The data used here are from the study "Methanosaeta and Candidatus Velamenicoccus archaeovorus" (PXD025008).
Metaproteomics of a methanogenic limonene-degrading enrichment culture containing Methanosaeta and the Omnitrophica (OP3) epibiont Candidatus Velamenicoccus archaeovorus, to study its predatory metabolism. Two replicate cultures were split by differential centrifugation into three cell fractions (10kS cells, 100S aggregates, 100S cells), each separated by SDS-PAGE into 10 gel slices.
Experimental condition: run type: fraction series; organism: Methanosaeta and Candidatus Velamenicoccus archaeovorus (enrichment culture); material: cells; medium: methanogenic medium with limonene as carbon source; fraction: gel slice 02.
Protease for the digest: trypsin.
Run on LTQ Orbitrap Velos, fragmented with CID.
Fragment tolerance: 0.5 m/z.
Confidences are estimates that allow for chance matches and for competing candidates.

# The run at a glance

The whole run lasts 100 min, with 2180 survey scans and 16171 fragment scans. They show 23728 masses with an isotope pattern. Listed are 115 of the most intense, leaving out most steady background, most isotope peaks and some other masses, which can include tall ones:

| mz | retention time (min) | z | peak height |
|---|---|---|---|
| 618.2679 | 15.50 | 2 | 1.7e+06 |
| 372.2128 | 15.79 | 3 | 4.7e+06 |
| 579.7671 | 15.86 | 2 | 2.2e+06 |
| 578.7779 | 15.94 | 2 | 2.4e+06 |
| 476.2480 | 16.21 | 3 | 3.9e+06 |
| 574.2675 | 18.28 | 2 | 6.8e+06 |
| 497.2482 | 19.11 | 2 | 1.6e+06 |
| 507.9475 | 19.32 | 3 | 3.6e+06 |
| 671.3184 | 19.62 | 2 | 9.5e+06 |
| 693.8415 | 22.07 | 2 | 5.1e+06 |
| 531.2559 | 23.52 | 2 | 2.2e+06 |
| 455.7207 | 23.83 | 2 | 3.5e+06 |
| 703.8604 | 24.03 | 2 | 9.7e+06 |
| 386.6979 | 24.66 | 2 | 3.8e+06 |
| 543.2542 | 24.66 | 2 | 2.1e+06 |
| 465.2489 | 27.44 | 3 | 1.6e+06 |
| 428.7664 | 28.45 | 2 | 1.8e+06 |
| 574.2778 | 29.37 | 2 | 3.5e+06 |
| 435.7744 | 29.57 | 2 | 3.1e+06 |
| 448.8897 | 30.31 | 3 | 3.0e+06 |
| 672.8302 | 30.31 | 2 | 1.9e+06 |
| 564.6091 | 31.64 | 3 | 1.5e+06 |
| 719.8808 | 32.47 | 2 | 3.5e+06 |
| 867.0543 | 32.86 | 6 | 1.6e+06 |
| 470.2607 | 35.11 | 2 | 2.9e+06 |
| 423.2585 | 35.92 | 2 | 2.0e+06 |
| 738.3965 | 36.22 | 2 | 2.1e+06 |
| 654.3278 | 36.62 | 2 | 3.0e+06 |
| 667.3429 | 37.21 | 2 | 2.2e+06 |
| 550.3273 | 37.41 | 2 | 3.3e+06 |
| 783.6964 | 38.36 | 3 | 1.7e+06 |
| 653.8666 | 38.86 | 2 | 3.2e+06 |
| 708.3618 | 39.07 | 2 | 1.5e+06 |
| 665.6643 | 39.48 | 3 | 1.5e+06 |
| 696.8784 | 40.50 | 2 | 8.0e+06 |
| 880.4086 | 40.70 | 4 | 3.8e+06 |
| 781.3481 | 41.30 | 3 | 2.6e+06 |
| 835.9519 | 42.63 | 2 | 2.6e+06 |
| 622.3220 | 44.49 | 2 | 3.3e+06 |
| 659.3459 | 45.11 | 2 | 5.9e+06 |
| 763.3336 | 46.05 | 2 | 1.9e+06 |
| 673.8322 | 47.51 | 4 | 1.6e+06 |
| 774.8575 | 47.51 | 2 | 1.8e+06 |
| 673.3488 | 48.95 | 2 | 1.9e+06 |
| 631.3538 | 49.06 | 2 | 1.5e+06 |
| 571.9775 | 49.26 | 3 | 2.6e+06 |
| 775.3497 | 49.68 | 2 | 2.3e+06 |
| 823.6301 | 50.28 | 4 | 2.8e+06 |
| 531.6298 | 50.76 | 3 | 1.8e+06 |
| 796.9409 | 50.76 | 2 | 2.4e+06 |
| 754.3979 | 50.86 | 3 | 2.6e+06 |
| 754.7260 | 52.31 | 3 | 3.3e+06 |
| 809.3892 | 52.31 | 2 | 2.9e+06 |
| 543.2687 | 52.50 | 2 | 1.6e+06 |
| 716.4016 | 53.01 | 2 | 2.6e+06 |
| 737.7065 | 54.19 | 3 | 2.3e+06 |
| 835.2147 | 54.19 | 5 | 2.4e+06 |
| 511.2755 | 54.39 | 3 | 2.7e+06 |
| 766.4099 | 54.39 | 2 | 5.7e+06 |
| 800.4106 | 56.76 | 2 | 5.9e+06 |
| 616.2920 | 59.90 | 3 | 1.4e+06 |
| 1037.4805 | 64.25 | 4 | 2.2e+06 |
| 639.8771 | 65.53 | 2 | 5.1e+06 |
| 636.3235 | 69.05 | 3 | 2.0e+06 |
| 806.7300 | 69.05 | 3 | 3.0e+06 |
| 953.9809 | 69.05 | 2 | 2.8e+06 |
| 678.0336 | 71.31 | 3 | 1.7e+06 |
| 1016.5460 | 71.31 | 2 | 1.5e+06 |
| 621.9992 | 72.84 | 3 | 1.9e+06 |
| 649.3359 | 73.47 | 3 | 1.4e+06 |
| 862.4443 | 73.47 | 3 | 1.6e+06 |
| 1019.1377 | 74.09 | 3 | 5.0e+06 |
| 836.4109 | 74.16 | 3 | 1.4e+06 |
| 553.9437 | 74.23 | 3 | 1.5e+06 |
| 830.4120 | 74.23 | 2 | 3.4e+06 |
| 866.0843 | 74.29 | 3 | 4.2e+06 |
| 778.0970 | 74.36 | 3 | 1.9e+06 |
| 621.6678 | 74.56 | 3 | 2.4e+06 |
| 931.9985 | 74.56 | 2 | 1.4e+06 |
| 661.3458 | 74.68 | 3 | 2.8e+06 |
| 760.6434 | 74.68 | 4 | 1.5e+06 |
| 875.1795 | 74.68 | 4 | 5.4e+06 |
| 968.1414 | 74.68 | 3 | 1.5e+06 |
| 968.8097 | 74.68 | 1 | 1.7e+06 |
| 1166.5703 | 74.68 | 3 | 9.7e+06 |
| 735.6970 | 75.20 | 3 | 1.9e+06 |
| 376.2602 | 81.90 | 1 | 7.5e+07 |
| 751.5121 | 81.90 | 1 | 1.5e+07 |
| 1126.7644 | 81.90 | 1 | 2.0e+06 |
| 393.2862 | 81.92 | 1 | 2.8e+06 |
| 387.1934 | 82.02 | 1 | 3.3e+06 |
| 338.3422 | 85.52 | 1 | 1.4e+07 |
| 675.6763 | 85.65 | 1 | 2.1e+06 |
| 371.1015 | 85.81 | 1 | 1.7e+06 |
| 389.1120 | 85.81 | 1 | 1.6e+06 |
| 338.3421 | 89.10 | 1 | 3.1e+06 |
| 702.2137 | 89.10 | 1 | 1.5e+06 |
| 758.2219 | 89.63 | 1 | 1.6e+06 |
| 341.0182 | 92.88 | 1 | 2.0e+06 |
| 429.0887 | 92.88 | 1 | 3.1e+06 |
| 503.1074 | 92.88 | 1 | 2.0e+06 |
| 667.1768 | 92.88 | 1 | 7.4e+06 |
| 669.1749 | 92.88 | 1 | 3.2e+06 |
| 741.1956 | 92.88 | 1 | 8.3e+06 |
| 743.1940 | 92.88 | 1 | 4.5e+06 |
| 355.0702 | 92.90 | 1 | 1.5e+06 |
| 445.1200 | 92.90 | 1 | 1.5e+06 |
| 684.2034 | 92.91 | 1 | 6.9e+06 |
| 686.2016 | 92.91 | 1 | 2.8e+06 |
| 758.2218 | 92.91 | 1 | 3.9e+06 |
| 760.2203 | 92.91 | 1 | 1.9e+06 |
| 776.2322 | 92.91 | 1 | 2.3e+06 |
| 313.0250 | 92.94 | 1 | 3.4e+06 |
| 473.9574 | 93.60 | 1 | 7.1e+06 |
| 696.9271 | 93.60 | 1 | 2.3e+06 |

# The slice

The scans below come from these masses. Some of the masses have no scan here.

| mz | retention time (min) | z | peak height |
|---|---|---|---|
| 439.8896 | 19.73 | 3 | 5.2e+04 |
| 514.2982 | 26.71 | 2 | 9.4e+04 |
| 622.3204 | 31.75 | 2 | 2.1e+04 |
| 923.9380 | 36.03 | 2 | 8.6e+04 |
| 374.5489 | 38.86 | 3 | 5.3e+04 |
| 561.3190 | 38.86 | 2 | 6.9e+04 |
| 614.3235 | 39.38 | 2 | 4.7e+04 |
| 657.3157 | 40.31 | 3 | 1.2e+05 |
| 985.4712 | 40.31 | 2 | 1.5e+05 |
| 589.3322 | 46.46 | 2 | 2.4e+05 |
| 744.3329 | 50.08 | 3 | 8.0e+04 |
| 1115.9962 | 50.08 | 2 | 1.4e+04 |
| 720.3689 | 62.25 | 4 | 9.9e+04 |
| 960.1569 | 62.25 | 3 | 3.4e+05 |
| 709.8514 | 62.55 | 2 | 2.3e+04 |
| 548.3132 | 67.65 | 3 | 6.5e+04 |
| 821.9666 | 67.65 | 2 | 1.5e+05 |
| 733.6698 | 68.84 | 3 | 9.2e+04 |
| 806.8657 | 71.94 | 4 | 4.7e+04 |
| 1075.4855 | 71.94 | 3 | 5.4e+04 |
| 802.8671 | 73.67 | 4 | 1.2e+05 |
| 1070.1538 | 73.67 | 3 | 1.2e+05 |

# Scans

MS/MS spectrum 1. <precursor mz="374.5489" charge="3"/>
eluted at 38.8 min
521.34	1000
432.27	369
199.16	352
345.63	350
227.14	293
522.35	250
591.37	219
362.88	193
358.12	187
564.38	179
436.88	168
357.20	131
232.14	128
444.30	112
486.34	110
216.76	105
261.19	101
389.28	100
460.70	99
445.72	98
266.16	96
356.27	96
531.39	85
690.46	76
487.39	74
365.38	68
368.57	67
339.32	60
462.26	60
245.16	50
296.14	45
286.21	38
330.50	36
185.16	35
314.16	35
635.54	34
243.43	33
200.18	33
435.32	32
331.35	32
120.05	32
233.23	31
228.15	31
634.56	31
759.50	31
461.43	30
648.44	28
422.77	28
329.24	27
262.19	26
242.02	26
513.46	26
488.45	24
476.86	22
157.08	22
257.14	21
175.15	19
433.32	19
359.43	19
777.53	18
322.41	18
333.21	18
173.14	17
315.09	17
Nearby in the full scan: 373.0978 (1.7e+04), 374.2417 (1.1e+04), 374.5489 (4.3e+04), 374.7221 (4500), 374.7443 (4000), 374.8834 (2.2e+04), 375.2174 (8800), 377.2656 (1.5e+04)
Assignments:
120.05 → imm F
175.15 → y1
199.16 → b2-17
216.76 → y4^2
232.14 → y2
266.16 → y5^2
314.16 → b3-17
345.63 → b6^2
389.28 → b7^2
432.27 → y4
433.32 → y4 13C
436.88 → b8-18^2
444.30 → b4
445.72 → b8^2
531.39 → y5
591.37 → b5
690.46 → b6
759.50 → b7-18
777.53 → b7
Candidate sequences:
  KSDIFVSLGR (confidence 0.99)

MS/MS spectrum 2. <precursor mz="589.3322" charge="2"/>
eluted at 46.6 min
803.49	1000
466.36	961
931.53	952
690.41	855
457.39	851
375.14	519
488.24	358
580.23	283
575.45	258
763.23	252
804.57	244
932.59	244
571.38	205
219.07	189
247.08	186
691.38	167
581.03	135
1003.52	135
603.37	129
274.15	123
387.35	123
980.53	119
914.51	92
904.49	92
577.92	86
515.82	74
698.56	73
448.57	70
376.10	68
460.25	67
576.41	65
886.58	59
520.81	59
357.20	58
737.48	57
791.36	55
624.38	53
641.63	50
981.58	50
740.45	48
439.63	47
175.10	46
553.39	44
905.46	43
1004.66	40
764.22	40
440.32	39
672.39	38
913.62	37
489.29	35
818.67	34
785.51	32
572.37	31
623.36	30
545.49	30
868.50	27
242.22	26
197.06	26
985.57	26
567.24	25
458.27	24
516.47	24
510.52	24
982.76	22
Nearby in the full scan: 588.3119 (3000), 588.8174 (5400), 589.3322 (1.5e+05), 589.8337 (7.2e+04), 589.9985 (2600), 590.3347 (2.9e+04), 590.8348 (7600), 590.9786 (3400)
Assignments:
175.10 → y1
219.07 → a2
247.08 → b2
274.15 → y2
357.20 → b3-18
375.14 → b3
376.10 → b3 13C
387.35 → y3
457.39 → y8-18^2
460.25 → a4
466.36 → y8^2
488.24 → y4 or b4
515.82 → y9^2
575.45 → y5
576.41 → y5 13C
580.23 → parent-18^2
603.37 → b5
690.41 → y6
691.38 → y6 13C
785.51 → y7-18
791.36 → b7
803.49 → y7
804.57 → y7 13C
886.58 → b8-18
904.49 → b8
905.46 → b8 13C
913.62 → y8-18
914.51 → y8-17
931.53 → y8
932.59 → y8 13C
985.57 → b9-18
1003.52 → b9
1004.66 → b9 13C
Candidate sequences:
  FVQLDSTLVR (confidence 0.99)

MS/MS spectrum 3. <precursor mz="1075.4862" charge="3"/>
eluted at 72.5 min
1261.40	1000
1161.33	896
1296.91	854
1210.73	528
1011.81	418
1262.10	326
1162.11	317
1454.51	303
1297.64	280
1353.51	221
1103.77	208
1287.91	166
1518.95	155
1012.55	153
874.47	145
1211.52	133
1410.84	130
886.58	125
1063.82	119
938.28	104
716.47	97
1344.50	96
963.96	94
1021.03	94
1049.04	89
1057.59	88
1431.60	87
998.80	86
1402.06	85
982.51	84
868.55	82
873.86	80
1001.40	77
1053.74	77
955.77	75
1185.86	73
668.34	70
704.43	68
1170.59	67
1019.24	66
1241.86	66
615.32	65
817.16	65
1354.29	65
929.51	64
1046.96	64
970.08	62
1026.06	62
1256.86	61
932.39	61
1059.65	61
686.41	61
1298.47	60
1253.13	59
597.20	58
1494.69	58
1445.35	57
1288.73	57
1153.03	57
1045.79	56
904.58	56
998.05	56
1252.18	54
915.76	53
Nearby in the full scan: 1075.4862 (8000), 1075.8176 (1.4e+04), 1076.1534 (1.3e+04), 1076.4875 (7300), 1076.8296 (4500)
Assignments:
704.43 → b7
716.47 → y13^2
873.86 → y16^2
904.58 → b9
932.39 → y8
938.28 → y17^2
1001.40 → b10-18
1011.81 → y18^2
1103.77 → y20^2
1161.33 → y21^2
1210.73 → y22^2
1261.40 → y23^2
1296.91 → y24^2
1344.50 → y12
1353.51 → y25^2
1410.84 → y26^2
1431.60 → y13
1454.51 → y27^2
1518.95 → y28^2
Candidate sequences:
  STESDLATVDAIFQISDSPESVEEGEM(ox)HGK (confidence 0.98)

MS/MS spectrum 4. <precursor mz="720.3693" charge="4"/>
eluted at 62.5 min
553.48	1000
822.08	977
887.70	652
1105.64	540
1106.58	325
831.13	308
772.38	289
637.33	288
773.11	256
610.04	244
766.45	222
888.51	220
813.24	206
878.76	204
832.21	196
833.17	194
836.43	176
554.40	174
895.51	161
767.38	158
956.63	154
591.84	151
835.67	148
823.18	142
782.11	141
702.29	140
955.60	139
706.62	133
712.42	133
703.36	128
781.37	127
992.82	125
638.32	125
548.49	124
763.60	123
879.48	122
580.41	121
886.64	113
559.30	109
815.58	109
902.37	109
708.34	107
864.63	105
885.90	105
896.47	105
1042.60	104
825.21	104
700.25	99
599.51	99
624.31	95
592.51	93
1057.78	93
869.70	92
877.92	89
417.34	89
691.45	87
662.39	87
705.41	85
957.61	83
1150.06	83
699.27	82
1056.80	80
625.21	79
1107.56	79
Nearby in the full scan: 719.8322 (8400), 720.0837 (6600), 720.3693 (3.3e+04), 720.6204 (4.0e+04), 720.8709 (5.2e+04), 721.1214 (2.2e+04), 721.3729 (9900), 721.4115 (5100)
Assignments:
417.34 → y3
553.48 → y9^2
580.41 → y4
610.04 → y10^2
637.33 → y5
638.32 → y5 13C
766.45 → y6
782.11 → y14^2
822.08 → b16-18^2
831.13 → b16^2
887.70 → b17^2
895.51 → y7
896.47 → y7 13C
992.82 → b19^2
1105.64 → y9
1106.58 → y9 13C
1150.06 → b22^2
Candidate sequences:
  VLVDSDEEKTVTTGSVLPLEEGYELR (confidence 0.80)
  VLIDSDDEKTITSGSVLPLEEGYELR (confidence 0.10)
The fragments do not clearly separate these candidates.

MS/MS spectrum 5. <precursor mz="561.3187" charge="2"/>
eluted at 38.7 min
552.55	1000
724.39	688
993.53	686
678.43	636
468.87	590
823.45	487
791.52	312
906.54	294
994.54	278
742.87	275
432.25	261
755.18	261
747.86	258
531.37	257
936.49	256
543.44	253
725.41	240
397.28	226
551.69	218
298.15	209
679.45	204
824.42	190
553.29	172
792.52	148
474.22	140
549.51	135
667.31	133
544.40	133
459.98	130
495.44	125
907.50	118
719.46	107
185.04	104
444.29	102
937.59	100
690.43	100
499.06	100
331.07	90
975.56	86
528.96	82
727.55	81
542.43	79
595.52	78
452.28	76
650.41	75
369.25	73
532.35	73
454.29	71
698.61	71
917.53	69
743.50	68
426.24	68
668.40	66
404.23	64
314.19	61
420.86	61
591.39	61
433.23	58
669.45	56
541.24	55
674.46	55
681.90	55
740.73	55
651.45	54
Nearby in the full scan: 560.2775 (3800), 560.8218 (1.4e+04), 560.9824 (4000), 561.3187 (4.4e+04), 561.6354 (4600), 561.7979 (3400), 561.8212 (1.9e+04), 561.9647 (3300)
The same neutral mass as scan 1, in a different charge state and at about the same time. The peaks in common include scan 1's b4, b5, b6, y4 and y5.
Assignments:
314.19 → b3-17
426.24 → b4-18
432.25 → y4
433.23 → y4 13C
444.29 → b4
531.37 → y5
532.35 → y5 13C
552.55 → parent-18^2
591.39 → b5
678.43 → y6
679.45 → y6 13C
690.43 → b6
791.52 → y7
792.52 → y7 13C
906.54 → y8
907.50 → y8 13C
975.56 → y9-18
993.53 → y9
994.54 → y9 13C
Candidate sequences:
  KSDIFVSLGR (confidence 0.99)

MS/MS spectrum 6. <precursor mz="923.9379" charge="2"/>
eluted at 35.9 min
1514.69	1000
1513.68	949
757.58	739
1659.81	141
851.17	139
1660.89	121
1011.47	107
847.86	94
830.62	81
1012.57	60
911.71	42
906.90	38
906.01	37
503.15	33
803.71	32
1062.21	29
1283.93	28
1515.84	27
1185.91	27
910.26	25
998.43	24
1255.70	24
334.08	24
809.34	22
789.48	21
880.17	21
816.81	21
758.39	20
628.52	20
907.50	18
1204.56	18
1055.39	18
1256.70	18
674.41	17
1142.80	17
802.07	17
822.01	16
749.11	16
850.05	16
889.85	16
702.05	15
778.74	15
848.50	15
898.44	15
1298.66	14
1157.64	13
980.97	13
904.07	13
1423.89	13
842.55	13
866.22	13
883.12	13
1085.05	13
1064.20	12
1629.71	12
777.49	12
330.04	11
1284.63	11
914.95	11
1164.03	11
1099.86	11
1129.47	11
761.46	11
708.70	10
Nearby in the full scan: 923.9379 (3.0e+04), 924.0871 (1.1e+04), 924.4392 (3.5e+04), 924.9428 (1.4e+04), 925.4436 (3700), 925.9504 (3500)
Assignments: -
Candidate sequences: not identified

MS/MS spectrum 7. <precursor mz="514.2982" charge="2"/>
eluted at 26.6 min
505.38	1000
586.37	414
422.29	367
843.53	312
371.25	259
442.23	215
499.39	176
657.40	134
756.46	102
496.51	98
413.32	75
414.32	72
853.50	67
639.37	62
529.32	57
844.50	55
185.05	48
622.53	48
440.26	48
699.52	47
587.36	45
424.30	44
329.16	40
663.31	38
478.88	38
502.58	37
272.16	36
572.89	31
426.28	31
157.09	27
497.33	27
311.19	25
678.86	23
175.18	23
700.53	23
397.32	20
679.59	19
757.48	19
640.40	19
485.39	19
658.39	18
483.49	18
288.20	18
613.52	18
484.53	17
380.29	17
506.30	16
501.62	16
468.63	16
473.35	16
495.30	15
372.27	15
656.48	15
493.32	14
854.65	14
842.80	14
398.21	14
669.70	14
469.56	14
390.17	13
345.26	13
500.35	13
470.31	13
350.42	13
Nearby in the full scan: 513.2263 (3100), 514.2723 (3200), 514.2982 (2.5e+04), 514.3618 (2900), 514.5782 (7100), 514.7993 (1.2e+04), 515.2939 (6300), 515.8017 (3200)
Assignments:
157.09 → y1-18
175.18 → y1
272.16 → y2
371.25 → y3
372.27 → y3 13C
424.30 → y4-18
442.23 → y4
499.39 → y5
500.35 → y5 13C
505.38 → parent-18^2
529.32 → b5
586.37 → b6
587.36 → b6 13C
639.37 → b7-18
657.40 → b7
658.39 → b7 13C
756.46 → b8
757.48 → b8 13C
853.50 → b9
854.65 → b9 13C
Candidate sequences:
  GTEIKGAVPR (confidence 0.98)

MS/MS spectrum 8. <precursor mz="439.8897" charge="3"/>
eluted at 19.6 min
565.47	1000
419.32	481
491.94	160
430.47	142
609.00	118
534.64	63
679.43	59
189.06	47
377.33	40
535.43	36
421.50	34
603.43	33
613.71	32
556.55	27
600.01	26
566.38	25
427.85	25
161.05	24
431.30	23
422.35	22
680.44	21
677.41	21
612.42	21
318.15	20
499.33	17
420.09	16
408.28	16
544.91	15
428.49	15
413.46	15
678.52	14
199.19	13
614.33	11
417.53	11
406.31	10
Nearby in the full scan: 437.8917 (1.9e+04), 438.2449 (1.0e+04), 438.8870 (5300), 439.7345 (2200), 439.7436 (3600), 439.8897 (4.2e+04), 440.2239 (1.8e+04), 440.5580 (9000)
Assignments:
161.05 → a2
189.06 → b2
491.94 → y9^2
565.47 → y10^2
609.00 → y11^2
612.42 → y5
Candidate sequences:
  TSFGQNALQHSK (confidence 0.90)

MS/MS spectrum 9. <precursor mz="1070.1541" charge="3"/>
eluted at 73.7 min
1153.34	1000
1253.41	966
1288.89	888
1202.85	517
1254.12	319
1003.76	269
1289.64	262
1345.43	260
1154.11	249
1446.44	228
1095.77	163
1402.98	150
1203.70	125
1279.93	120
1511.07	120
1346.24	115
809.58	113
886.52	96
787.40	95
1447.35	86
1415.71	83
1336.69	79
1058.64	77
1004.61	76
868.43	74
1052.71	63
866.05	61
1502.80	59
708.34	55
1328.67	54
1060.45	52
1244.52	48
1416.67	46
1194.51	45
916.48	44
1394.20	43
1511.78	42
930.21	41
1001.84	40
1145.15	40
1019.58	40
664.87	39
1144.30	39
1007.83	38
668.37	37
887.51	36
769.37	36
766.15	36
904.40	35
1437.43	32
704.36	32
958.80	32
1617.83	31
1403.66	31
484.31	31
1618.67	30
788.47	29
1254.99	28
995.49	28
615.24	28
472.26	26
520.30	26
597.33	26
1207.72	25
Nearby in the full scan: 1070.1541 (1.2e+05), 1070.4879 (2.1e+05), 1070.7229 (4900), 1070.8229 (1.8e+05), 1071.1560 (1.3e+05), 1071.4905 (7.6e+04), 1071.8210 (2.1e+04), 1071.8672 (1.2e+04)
Compared with scan 3, the neutral mass is about 16.00 Da lighter. Recurring here: that scan's b7 and b9. Shifted by that mass, divided by the ion's charge: that scan's y8 to 916.48, y12 to 1328.67, y13 to 1415.71, y13^2 to 708.34, y16^2 to 866.05.
Assignments:
472.26 → y4
520.30 → b5
664.87 → y12^2
704.36 → b7
708.34 → y13^2
787.40 → y7
788.47 → y7 13C
809.58 → y15^2
866.05 → y16^2
886.52 → b9-18
887.51 → b9-18 13C
904.40 → b9
916.48 → y8
930.21 → y17^2
1003.76 → y18^2
1019.58 → b10
1095.77 → y20^2
1153.34 → y21^2
1202.85 → y22^2
1253.41 → y23^2
1279.93 → y24-18^2
1288.89 → y24^2
1328.67 → y12
1345.43 → y25^2
1402.98 → y26^2
1415.71 → y13
1416.67 → y13 13C
1446.44 → y27^2
1511.07 → y28^2
1617.83 → y15
1618.67 → y15 13C
Candidate sequences:
  STESDLATVDAIFQISDSPESVEEGEMHGK (confidence 0.99)

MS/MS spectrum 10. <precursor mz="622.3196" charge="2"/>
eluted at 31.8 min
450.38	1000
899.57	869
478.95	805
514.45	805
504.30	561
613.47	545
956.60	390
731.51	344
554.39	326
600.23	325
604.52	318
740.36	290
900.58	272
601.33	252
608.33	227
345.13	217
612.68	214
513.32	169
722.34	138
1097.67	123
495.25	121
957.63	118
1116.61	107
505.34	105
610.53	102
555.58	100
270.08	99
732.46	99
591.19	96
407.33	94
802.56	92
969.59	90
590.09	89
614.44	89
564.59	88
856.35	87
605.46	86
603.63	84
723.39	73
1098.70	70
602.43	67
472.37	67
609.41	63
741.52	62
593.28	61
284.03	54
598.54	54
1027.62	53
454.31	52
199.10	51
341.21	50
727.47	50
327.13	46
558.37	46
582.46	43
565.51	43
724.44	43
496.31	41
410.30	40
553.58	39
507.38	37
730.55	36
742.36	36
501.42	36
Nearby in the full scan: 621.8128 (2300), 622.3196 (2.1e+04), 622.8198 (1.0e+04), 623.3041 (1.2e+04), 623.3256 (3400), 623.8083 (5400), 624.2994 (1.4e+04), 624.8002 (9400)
Assignments:
199.10 → b2-18
270.08 → b3-18
327.13 → b4-18
345.13 → b4
407.33 → y3
450.38 → y8^2
478.95 → y9^2
495.25 → b6-18
504.30 → y4
505.34 → y4 13C
513.32 → b6
514.45 → y10^2
608.33 → b7-18
609.41 → b7-18 13C
613.47 → parent-18^2
722.34 → b8-18
731.51 → y6
732.46 → y6 13C
740.36 → b8
741.52 → b8 13C
802.56 → y7
899.57 → y8
900.58 → y8 13C
956.60 → y9
957.63 → y9 13C
1027.62 → y10
1097.67 → b11
1098.70 → b11 13C
Candidate sequences:
  DTAGPAINPM(ox)IK (confidence 0.99)

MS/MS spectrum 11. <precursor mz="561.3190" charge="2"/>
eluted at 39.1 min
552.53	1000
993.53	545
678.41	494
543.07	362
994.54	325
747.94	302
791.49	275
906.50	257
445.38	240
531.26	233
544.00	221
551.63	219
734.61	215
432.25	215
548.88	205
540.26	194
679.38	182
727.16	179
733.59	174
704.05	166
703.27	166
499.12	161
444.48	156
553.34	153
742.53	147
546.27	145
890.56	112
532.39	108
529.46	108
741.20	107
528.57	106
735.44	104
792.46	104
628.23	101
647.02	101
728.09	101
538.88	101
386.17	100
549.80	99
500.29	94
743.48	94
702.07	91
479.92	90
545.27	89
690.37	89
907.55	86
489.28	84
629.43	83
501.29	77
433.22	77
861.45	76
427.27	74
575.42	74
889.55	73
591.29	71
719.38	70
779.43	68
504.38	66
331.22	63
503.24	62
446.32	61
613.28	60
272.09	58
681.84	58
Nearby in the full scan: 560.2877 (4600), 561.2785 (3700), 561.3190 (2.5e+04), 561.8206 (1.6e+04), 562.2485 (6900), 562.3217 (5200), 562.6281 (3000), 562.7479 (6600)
The same precursor as scan 5 and at about the same time. Shared peaks include scan 5's b5, b6, y4, y5, y6, y7, y8 and y9.
Assignments:
331.22 → b3
427.27 → b4-17
432.25 → y4
433.22 → y4 13C
531.26 → y5
532.39 → y5 13C
552.53 → parent-18^2
591.29 → b5
678.41 → y6
679.38 → y6 13C
690.37 → b6
791.49 → y7
792.46 → y7 13C
889.55 → y8-17
890.56 → b8
906.50 → y8
907.55 → y8 13C
993.53 → y9
994.54 → y9 13C
Candidate sequences:
  KSDIFVSLGR (confidence 0.99)

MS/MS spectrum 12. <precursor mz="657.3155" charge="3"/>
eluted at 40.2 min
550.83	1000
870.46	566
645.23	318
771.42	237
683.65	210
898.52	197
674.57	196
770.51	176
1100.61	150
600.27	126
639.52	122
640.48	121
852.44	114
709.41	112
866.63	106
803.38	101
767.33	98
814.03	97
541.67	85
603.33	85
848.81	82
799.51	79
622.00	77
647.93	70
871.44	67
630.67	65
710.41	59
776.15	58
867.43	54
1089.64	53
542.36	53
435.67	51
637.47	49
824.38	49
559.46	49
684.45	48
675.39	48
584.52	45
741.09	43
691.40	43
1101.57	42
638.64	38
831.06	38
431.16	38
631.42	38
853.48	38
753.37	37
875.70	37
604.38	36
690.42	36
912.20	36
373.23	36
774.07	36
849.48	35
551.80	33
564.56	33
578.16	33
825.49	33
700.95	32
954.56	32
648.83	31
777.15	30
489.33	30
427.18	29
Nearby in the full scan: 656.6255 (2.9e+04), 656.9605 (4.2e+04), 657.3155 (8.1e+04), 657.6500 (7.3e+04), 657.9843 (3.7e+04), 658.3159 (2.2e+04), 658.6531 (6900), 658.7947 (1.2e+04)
Assignments:
373.23 → y3
550.83 → y10^2
559.46 → y5
600.27 → y11^2
674.57 → y6
675.39 → y6 13C
753.37 → b7-18
770.51 → y14^2
771.42 → b7
803.38 → y7
814.03 → y15^2
848.81 → b16^2
852.44 → b8-18
870.46 → b8 or y16^2
898.52 → b17^2
1100.61 → y10
1101.57 → y10 13C
Candidate sequences:
  TELSPDQVPAEEDGEVVR (confidence 0.90)

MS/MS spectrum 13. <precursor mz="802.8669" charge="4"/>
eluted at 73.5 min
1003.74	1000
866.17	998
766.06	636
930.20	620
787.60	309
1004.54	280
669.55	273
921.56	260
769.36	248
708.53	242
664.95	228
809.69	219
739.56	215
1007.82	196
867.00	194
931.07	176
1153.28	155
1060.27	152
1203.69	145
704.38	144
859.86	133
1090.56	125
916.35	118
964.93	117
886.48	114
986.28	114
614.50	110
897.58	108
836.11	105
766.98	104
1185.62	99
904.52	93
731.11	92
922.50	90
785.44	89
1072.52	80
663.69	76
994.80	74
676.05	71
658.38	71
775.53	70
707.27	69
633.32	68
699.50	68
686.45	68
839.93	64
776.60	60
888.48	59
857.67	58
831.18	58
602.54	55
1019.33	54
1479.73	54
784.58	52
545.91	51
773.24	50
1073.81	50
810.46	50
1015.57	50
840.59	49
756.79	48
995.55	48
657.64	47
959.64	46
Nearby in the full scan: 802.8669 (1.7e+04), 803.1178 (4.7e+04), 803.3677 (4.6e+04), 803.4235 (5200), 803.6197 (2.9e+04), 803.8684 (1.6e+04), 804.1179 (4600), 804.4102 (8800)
The same neutral mass as scan 9, at another charge and at about the same time. Recurring here: that scan's y8, y12^2, y13^2, y15^2, y16^2, y17^2, y18^2 and y21^2.
Assignments:
633.32 → b6
658.38 → y6
664.95 → y12^2
669.55 → y18^3
686.45 → b7-18
704.38 → b7
707.27 → y19^3
708.53 → y13^2
766.06 → y14^2
769.36 → y7-18 or y21^3
787.60 → y7 or b15-18^2
809.69 → y15^2
831.18 → b16-18^2
836.11 → y23^3
839.93 → b16^2
866.17 → y16^2
886.48 → b9-18
888.48 → b17-18^2
897.58 → b17^2
904.52 → b9
916.35 → y8
930.20 → y17^2
1003.74 → y18^2
1007.82 → y28^3
1015.57 → y9
1019.33 → b10
1060.27 → y19^2
1072.52 → b11-18
1090.56 → b11
1153.28 → y21^2
1185.62 → b12-18
1203.69 → b12
Candidate sequences:
  STESDLATVDAIFQISDSPESVEEGEMHGK (confidence 0.99)

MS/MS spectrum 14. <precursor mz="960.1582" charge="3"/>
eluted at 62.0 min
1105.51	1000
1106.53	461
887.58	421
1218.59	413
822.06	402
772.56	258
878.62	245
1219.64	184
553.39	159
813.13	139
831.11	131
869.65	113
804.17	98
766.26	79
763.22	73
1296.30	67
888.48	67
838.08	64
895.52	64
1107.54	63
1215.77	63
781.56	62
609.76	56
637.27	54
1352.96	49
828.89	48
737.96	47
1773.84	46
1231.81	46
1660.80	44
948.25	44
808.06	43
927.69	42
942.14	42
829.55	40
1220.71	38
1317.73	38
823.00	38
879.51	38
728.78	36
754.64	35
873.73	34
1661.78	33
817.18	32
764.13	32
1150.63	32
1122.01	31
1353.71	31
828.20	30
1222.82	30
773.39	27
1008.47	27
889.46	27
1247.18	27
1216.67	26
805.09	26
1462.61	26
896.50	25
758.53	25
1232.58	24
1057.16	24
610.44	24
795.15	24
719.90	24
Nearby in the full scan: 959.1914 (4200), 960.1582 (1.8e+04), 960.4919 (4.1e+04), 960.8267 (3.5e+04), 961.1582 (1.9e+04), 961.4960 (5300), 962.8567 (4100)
Assignments:
553.39 → y9^2
637.27 → y5
737.96 → b14^2
766.26 → y6
772.56 → b15-18^2
781.56 → b15^2
822.06 → b16-18^2
831.11 → b16^2
878.62 → b17-18^2
887.58 → b17^2
895.52 → y7
896.50 → y7 13C
1008.47 → y8
1057.16 → b20^2
1105.51 → y9
1106.53 → y9 13C
1215.77 → b11
1216.67 → b11 13C
1218.59 → y10
1219.64 → y10 13C
1231.81 → b23^2
1296.30 → b24^2
1317.73 → y11
1660.80 → b16
1661.78 → b16 13C
1773.84 → b17
Candidate sequences:
  VLVDSDEEKTVTTGSVLPLEEGYELR (confidence 0.65)
  VLIDSDDEKTITSGSVLPLEEGYELR (confidence 0.30)
The fragments do not clearly separate these candidates.

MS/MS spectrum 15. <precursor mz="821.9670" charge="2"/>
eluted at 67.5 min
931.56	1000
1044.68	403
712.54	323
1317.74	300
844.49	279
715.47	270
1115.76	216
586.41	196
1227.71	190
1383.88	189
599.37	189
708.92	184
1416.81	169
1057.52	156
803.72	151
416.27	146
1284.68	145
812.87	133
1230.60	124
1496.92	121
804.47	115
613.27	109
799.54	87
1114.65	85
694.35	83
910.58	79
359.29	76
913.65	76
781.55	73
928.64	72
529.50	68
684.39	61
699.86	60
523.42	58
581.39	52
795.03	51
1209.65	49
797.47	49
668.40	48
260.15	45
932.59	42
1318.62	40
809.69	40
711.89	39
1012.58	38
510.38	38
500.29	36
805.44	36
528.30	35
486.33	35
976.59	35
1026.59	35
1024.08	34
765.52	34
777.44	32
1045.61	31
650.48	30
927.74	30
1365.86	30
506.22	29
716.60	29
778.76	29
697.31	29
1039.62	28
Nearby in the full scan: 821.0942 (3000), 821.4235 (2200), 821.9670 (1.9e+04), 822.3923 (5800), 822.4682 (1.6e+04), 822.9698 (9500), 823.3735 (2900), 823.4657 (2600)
Assignments:
260.15 → y2
359.29 → y3
416.27 → y4
500.29 → a5
510.38 → b5-18
528.30 → b5
529.50 → y5
581.39 → b6-18
586.41 → y6
599.37 → b6
684.39 → a7
694.35 → b7-18
708.92 → y14^2
712.54 → b7
715.47 → y7
716.60 → y7 13C
765.52 → y15^2
781.55 → b8-18
799.54 → b8
812.87 → parent-18^2
844.49 → y8
910.58 → b9-18
913.65 → y9-18
928.64 → b9
931.56 → y9
932.59 → y9 13C
1026.59 → y10-18
1039.62 → b10-18
1044.68 → y10
1045.61 → y10 13C
1057.52 → b10
1114.65 → b11
1115.76 → y11
1209.65 → b12-18
1227.71 → b12
1230.60 → y12
1284.68 → b13
1317.74 → y13
1318.62 → y13 13C
1365.86 → b14-18
1383.88 → b14
1416.81 → y14
1496.92 → b15
Candidate sequences:
  ILVSDALSEEGLGVLK (confidence 0.99)

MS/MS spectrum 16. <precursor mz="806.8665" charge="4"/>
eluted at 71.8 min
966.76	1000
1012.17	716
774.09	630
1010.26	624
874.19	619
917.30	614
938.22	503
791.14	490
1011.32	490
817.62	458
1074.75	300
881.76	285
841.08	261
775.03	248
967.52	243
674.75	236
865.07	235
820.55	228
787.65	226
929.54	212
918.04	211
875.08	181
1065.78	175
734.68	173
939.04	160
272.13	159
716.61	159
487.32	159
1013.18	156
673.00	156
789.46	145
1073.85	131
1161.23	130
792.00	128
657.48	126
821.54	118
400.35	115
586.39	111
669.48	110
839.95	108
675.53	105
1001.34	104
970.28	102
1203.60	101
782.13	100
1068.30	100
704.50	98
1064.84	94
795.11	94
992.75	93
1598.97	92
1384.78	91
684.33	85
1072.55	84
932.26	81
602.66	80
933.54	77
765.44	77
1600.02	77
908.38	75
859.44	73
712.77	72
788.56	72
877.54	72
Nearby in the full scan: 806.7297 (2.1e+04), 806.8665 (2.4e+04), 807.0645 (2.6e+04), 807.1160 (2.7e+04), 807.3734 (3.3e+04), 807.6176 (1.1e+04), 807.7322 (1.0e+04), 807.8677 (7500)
The same neutral mass as scan 3, at another charge. Recurring here: scan 3's b7, y8, y13^2, y16^2, y17^2 and y21^2.
Assignments:
673.00 → y12^2
674.75 → y18^3
704.50 → b7
712.77 → y19^3
716.61 → y13^2
774.09 → y14^2
787.65 → b15-18^2
817.62 → y15^2
839.95 → b16^2
841.08 → y23^3
865.07 → y24^3 or y16-18^2
874.19 → y16^2
932.26 → y8
938.22 → y17^2
1001.34 → b10-18
1068.30 → y19^2
1072.55 → b11-18
1161.23 → y21^2
1203.60 → b12
Candidate sequences:
  STESDLATVDAIFQISDSPESVEEGEM(ox)HGK (confidence 0.90)

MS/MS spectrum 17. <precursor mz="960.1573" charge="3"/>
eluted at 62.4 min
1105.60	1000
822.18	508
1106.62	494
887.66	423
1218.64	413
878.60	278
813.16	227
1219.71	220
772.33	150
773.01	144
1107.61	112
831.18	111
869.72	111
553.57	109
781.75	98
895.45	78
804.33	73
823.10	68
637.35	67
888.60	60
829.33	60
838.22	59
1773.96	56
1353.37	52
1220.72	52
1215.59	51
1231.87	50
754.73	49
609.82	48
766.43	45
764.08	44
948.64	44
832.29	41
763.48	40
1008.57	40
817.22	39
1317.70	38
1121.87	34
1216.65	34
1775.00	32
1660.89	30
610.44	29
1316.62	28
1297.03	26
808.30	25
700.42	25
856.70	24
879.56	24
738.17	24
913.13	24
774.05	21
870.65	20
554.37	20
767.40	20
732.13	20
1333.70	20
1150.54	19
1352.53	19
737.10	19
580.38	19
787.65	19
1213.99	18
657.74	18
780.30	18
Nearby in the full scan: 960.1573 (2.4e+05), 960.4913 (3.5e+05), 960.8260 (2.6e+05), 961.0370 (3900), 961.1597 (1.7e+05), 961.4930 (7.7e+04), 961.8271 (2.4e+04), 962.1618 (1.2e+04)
Assignments:
553.57 → y9^2
580.38 → y4
609.82 → y10^2
637.35 → y5
700.42 → b13-18^2
738.17 → b14^2
766.43 → y6
767.40 → y6 13C
772.33 → b15-18^2
781.75 → b15^2 or y14^2
822.18 → b16-18^2
831.18 → b16^2
878.60 → b17-18^2
887.66 → b17^2
895.45 → y7
1008.57 → y8
1105.60 → y9
1106.62 → y9 13C
1121.87 → b21^2
1215.59 → b11
1216.65 → b11 13C
1218.64 → y10
1219.71 → y10 13C
1231.87 → b23^2
1316.62 → b12
1317.70 → y11
1660.89 → b16
1773.96 → b17
1775.00 → b17 13C
Candidate sequences:
  VLVDSDEEKTVTTGSVLPLEEGYELR (confidence 0.98)

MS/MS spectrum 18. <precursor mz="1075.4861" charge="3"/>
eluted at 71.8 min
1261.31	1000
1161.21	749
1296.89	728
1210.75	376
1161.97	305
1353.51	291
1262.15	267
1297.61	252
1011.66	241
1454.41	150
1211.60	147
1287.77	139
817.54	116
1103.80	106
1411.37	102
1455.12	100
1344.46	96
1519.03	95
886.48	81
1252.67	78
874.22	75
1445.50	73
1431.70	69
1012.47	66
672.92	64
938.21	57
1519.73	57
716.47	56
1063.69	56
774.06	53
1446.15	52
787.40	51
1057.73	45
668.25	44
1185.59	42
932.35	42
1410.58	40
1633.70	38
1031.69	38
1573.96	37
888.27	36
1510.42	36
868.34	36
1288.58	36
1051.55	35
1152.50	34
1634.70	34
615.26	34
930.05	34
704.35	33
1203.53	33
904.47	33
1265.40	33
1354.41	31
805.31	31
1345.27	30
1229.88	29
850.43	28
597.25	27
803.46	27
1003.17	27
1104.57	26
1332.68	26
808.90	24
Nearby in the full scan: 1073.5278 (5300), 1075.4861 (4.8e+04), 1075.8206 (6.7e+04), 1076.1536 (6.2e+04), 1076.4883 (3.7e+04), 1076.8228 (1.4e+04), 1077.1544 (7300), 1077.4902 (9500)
The same precursor as scan 3. Recurring here: that scan's y21^2, y22^2, y23^2, y24^2, y25^2, y26^2, y27^2 and y28^2.
Assignments:
704.35 → b7
803.46 → y7
805.31 → b8
817.54 → y15^2
886.48 → b9-18
904.47 → b9
932.35 → y8
1011.66 → y18^2
1103.80 → y20^2
1161.21 → y21^2
1185.59 → b12-18
1203.53 → b12
1210.75 → y22^2
1261.31 → y23^2
1287.77 → y24-18^2
1296.89 → y24^2
1332.68 → b13-18
1344.46 → y12
1345.27 → y12 13C
1353.51 → y25^2
1410.58 → y26^2
1431.70 → y13
1454.41 → y27^2
1519.03 → y28^2
1633.70 → y15
1634.70 → y15 13C
Candidate sequences:
  STESDLATVDAIFQISDSPESVEEGEM(ox)HGK (confidence 0.99)

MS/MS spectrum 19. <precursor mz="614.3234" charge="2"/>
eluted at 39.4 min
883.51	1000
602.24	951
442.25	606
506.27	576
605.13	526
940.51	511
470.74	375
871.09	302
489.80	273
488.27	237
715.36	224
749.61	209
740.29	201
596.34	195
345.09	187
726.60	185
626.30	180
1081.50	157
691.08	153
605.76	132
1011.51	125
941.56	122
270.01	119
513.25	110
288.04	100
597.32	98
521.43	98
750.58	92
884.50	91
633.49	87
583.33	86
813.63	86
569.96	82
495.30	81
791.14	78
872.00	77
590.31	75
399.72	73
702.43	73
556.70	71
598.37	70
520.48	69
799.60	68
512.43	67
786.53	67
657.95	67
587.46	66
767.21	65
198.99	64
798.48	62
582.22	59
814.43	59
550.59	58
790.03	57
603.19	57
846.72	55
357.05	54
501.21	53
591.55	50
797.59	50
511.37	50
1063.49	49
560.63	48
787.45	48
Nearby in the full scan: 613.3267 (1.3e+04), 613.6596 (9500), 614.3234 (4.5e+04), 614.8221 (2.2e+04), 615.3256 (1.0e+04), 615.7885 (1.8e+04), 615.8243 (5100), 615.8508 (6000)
Relative to scan 10, this peptide measures about 15.99 Da lighter. Recurring here: scan 10's b4, b6 and b8. Shifted by that mass: scan 10's b11 to 1081.50, y4 to 488.27, y6 to 715.36, y7 to 786.53, y8 to 883.51.
Assignments:
198.99 → b2-18
270.01 → b3-18
288.04 → b3
345.09 → b4
442.25 → b5 or y8^2
470.74 → y9^2
488.27 → y4
506.27 → y10^2
513.25 → b6
556.70 → y11^2
602.24 → y5
603.19 → y5 13C
605.13 → parent-18^2
626.30 → b7
715.36 → y6
740.29 → b8
786.53 → y7
883.51 → y8
884.50 → y8 13C
940.51 → y9
941.56 → y9 13C
1011.51 → y10
1063.49 → b11-18
1081.50 → b11
Candidate sequences:
  DTAGPAINPMIK (confidence 0.99)

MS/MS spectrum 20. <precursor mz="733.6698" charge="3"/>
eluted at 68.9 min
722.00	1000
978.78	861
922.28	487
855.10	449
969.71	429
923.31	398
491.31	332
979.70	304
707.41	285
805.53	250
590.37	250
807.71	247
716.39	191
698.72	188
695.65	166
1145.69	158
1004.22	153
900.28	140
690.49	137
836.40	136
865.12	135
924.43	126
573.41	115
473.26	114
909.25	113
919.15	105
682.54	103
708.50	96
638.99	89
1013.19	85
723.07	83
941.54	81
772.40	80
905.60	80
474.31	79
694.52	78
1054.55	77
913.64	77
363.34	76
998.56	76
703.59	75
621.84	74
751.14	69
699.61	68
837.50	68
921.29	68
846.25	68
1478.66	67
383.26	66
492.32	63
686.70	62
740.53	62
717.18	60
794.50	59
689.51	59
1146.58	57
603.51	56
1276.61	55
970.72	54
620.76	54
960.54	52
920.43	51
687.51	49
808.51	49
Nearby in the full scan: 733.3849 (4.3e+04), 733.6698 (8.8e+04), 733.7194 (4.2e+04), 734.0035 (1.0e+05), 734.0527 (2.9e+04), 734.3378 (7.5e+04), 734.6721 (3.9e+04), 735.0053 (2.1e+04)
Assignments:
363.34 → y3
383.26 → b4
473.26 → y4-18
491.31 → y4
492.32 → y4 13C
573.41 → b12^2 or y5-17
590.37 → y5
638.99 → b13^2
682.54 → b14^2
694.52 → y12-18^2
707.41 → b8
708.50 → b8 13C
805.53 → b16^2
836.40 → y7
837.50 → y7 13C
855.10 → b17^2
909.25 → y17^2
919.15 → b18^2
941.54 → b10
960.54 → b19-18^2
969.71 → b19^2
998.56 → b11
1004.22 → b20-18^2
1013.19 → b20^2
1054.55 → y9
1145.69 → b12
1146.58 → b12 13C
1276.61 → b13
1478.66 → b15
Candidate sequences:
  GPNNPGGISFGFMSDMVQTSR (confidence 0.99)

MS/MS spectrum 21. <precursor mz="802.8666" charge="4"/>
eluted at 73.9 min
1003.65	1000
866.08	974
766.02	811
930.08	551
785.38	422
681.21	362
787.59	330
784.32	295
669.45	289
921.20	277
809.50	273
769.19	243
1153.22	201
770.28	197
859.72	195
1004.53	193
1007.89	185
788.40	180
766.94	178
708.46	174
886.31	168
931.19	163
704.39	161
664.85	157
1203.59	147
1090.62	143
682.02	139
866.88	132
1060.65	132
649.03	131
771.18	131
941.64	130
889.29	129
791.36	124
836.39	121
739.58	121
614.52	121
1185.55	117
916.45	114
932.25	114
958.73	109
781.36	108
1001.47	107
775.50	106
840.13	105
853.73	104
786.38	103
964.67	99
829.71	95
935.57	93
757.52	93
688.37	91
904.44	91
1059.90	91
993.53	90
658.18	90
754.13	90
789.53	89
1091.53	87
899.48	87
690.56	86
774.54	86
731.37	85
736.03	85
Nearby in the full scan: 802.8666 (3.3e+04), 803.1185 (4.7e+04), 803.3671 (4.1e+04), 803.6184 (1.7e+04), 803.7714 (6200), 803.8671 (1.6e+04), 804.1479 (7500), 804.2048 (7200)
Same precursor as scan 13 and at about the same time. Shared peaks include that scan's y6, y8, y14^2, y15^2, y16^2, y17^2, y18^2 and y21^2.
Assignments:
658.18 → y6
704.39 → b7
766.02 → y14^2
787.59 → y7 or b15-18^2
809.50 → y15^2
840.13 → b16^2
866.08 → y16^2
904.44 → b9
916.45 → y8
930.08 → y17^2
1003.65 → y18^2
1090.62 → b11
1091.53 → b11 13C
1153.22 → y21^2
1203.59 → b12
Candidate sequences:
  STESDLATVDAIFQISDSPESVEEGEMHGK (confidence 0.99)

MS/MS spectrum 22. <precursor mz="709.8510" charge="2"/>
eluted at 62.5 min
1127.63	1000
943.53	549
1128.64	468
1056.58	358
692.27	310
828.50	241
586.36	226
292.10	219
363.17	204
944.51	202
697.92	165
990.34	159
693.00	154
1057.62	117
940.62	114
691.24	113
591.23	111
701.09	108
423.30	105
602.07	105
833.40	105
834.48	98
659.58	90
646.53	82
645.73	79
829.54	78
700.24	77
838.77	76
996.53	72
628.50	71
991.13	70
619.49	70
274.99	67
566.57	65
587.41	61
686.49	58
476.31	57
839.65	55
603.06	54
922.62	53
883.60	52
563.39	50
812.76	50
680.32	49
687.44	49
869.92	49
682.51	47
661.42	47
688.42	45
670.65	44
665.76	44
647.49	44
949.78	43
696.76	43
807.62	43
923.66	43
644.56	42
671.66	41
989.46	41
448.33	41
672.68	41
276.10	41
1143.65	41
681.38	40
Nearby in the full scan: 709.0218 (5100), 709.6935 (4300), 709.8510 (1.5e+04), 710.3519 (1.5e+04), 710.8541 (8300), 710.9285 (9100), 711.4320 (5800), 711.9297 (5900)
Assignments:
292.10 → b2
363.17 → b3
423.30 → y3
448.33 → a4
476.31 → b4
586.36 → y4
587.41 → y4 13C
591.23 → b5
628.50 → y10^2
686.49 → b6-18
701.09 → parent-18^2
828.50 → y6
829.54 → y6 13C
833.40 → b7
943.53 → y7
944.51 → y7 13C
996.53 → b8
1056.58 → y8
1057.62 → y8 13C
1127.63 → y9
1128.64 → y9 13C
1143.65 → b9
Candidate sequences:
  YQALDLEYFTR (confidence 0.99)

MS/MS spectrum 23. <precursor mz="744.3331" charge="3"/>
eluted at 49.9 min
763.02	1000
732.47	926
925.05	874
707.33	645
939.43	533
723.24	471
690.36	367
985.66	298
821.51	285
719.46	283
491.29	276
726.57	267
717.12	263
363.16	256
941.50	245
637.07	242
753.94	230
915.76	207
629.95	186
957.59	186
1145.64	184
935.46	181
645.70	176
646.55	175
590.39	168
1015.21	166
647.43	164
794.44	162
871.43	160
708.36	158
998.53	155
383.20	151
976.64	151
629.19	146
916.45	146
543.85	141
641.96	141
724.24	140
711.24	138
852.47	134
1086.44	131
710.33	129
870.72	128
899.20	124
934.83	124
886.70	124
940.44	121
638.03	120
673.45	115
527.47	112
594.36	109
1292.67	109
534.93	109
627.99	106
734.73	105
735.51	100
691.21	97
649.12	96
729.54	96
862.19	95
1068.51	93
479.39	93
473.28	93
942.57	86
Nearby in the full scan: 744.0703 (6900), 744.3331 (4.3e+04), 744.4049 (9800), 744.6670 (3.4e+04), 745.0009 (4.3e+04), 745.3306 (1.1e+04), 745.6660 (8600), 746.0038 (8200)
Compared with scan 20, this peptide measures about 31.99 Da heavier. Shared peaks include scan 20's b4, b8, b10, b11, b12, y3, y4 and y5. Shifted by that mass, divided by the ion's charge: that scan's b16^2 to 821.51, b18^2 to 934.83, b19^2 to 985.66, y9 to 1086.44, y17^2 to 925.05.
Assignments:
363.16 → y3
383.20 → b4
473.28 → y4-18
491.29 → y4
543.85 → y9^2
590.39 → y5
594.36 → b7
690.36 → b14^2
707.33 → b8
708.36 → b8 13C
719.46 → y12^2 or y6-18
763.02 → y13^2
794.44 → b9
821.51 → b16^2
852.47 → y7
925.05 → y17^2
934.83 → b18^2
939.43 → y8
940.44 → y8 13C
941.50 → b10
942.57 → b10 13C
976.64 → b19-18^2
985.66 → b19^2
998.53 → b11
1068.51 → y9-18
1086.44 → y9
1145.64 → b12
1292.67 → b13
Candidate sequences:
  GPNNPGGISFGFM(ox)SDM(ox)VQTSR (confidence 0.99)

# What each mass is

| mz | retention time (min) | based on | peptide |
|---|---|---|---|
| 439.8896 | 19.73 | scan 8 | TSFGQNALQHSK |
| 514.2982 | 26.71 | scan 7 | GTEIKGAVPR |
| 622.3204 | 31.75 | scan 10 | DTAGPAINPM(ox)IK |
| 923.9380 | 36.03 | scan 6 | unassigned |
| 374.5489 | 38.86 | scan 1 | KSDIFVSLGR |
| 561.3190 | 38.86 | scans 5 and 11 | KSDIFVSLGR |
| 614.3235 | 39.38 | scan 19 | DTAGPAINPMIK |
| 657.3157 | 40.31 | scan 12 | TELSPDQVPAEEDGEVVR |
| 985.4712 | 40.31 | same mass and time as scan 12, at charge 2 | TELSPDQVPAEEDGEVVR |
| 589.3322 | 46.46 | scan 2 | FVQLDSTLVR |
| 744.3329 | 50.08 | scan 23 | GPNNPGGISFGFM(ox)SDM(ox)VQTSR |
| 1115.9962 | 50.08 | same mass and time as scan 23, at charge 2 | GPNNPGGISFGFM(ox)SDM(ox)VQTSR |
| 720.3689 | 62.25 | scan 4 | VLVDSDEEKTVTTGSVLPLEEGYELR (uncertain) |
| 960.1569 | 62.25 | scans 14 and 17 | VLVDSDEEKTVTTGSVLPLEEGYELR |
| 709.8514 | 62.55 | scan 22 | YQALDLEYFTR |
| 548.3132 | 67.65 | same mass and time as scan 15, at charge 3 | ILVSDALSEEGLGVLK |
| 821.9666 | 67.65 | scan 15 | ILVSDALSEEGLGVLK |
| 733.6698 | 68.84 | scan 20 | GPNNPGGISFGFMSDMVQTSR |
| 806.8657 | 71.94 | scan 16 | STESDLATVDAIFQISDSPESVEEGEM(ox)HGK |
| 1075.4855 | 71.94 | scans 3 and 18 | STESDLATVDAIFQISDSPESVEEGEM(ox)HGK |
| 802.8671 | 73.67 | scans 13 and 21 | STESDLATVDAIFQISDSPESVEEGEMHGK |
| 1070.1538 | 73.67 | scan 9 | STESDLATVDAIFQISDSPESVEEGEMHGK |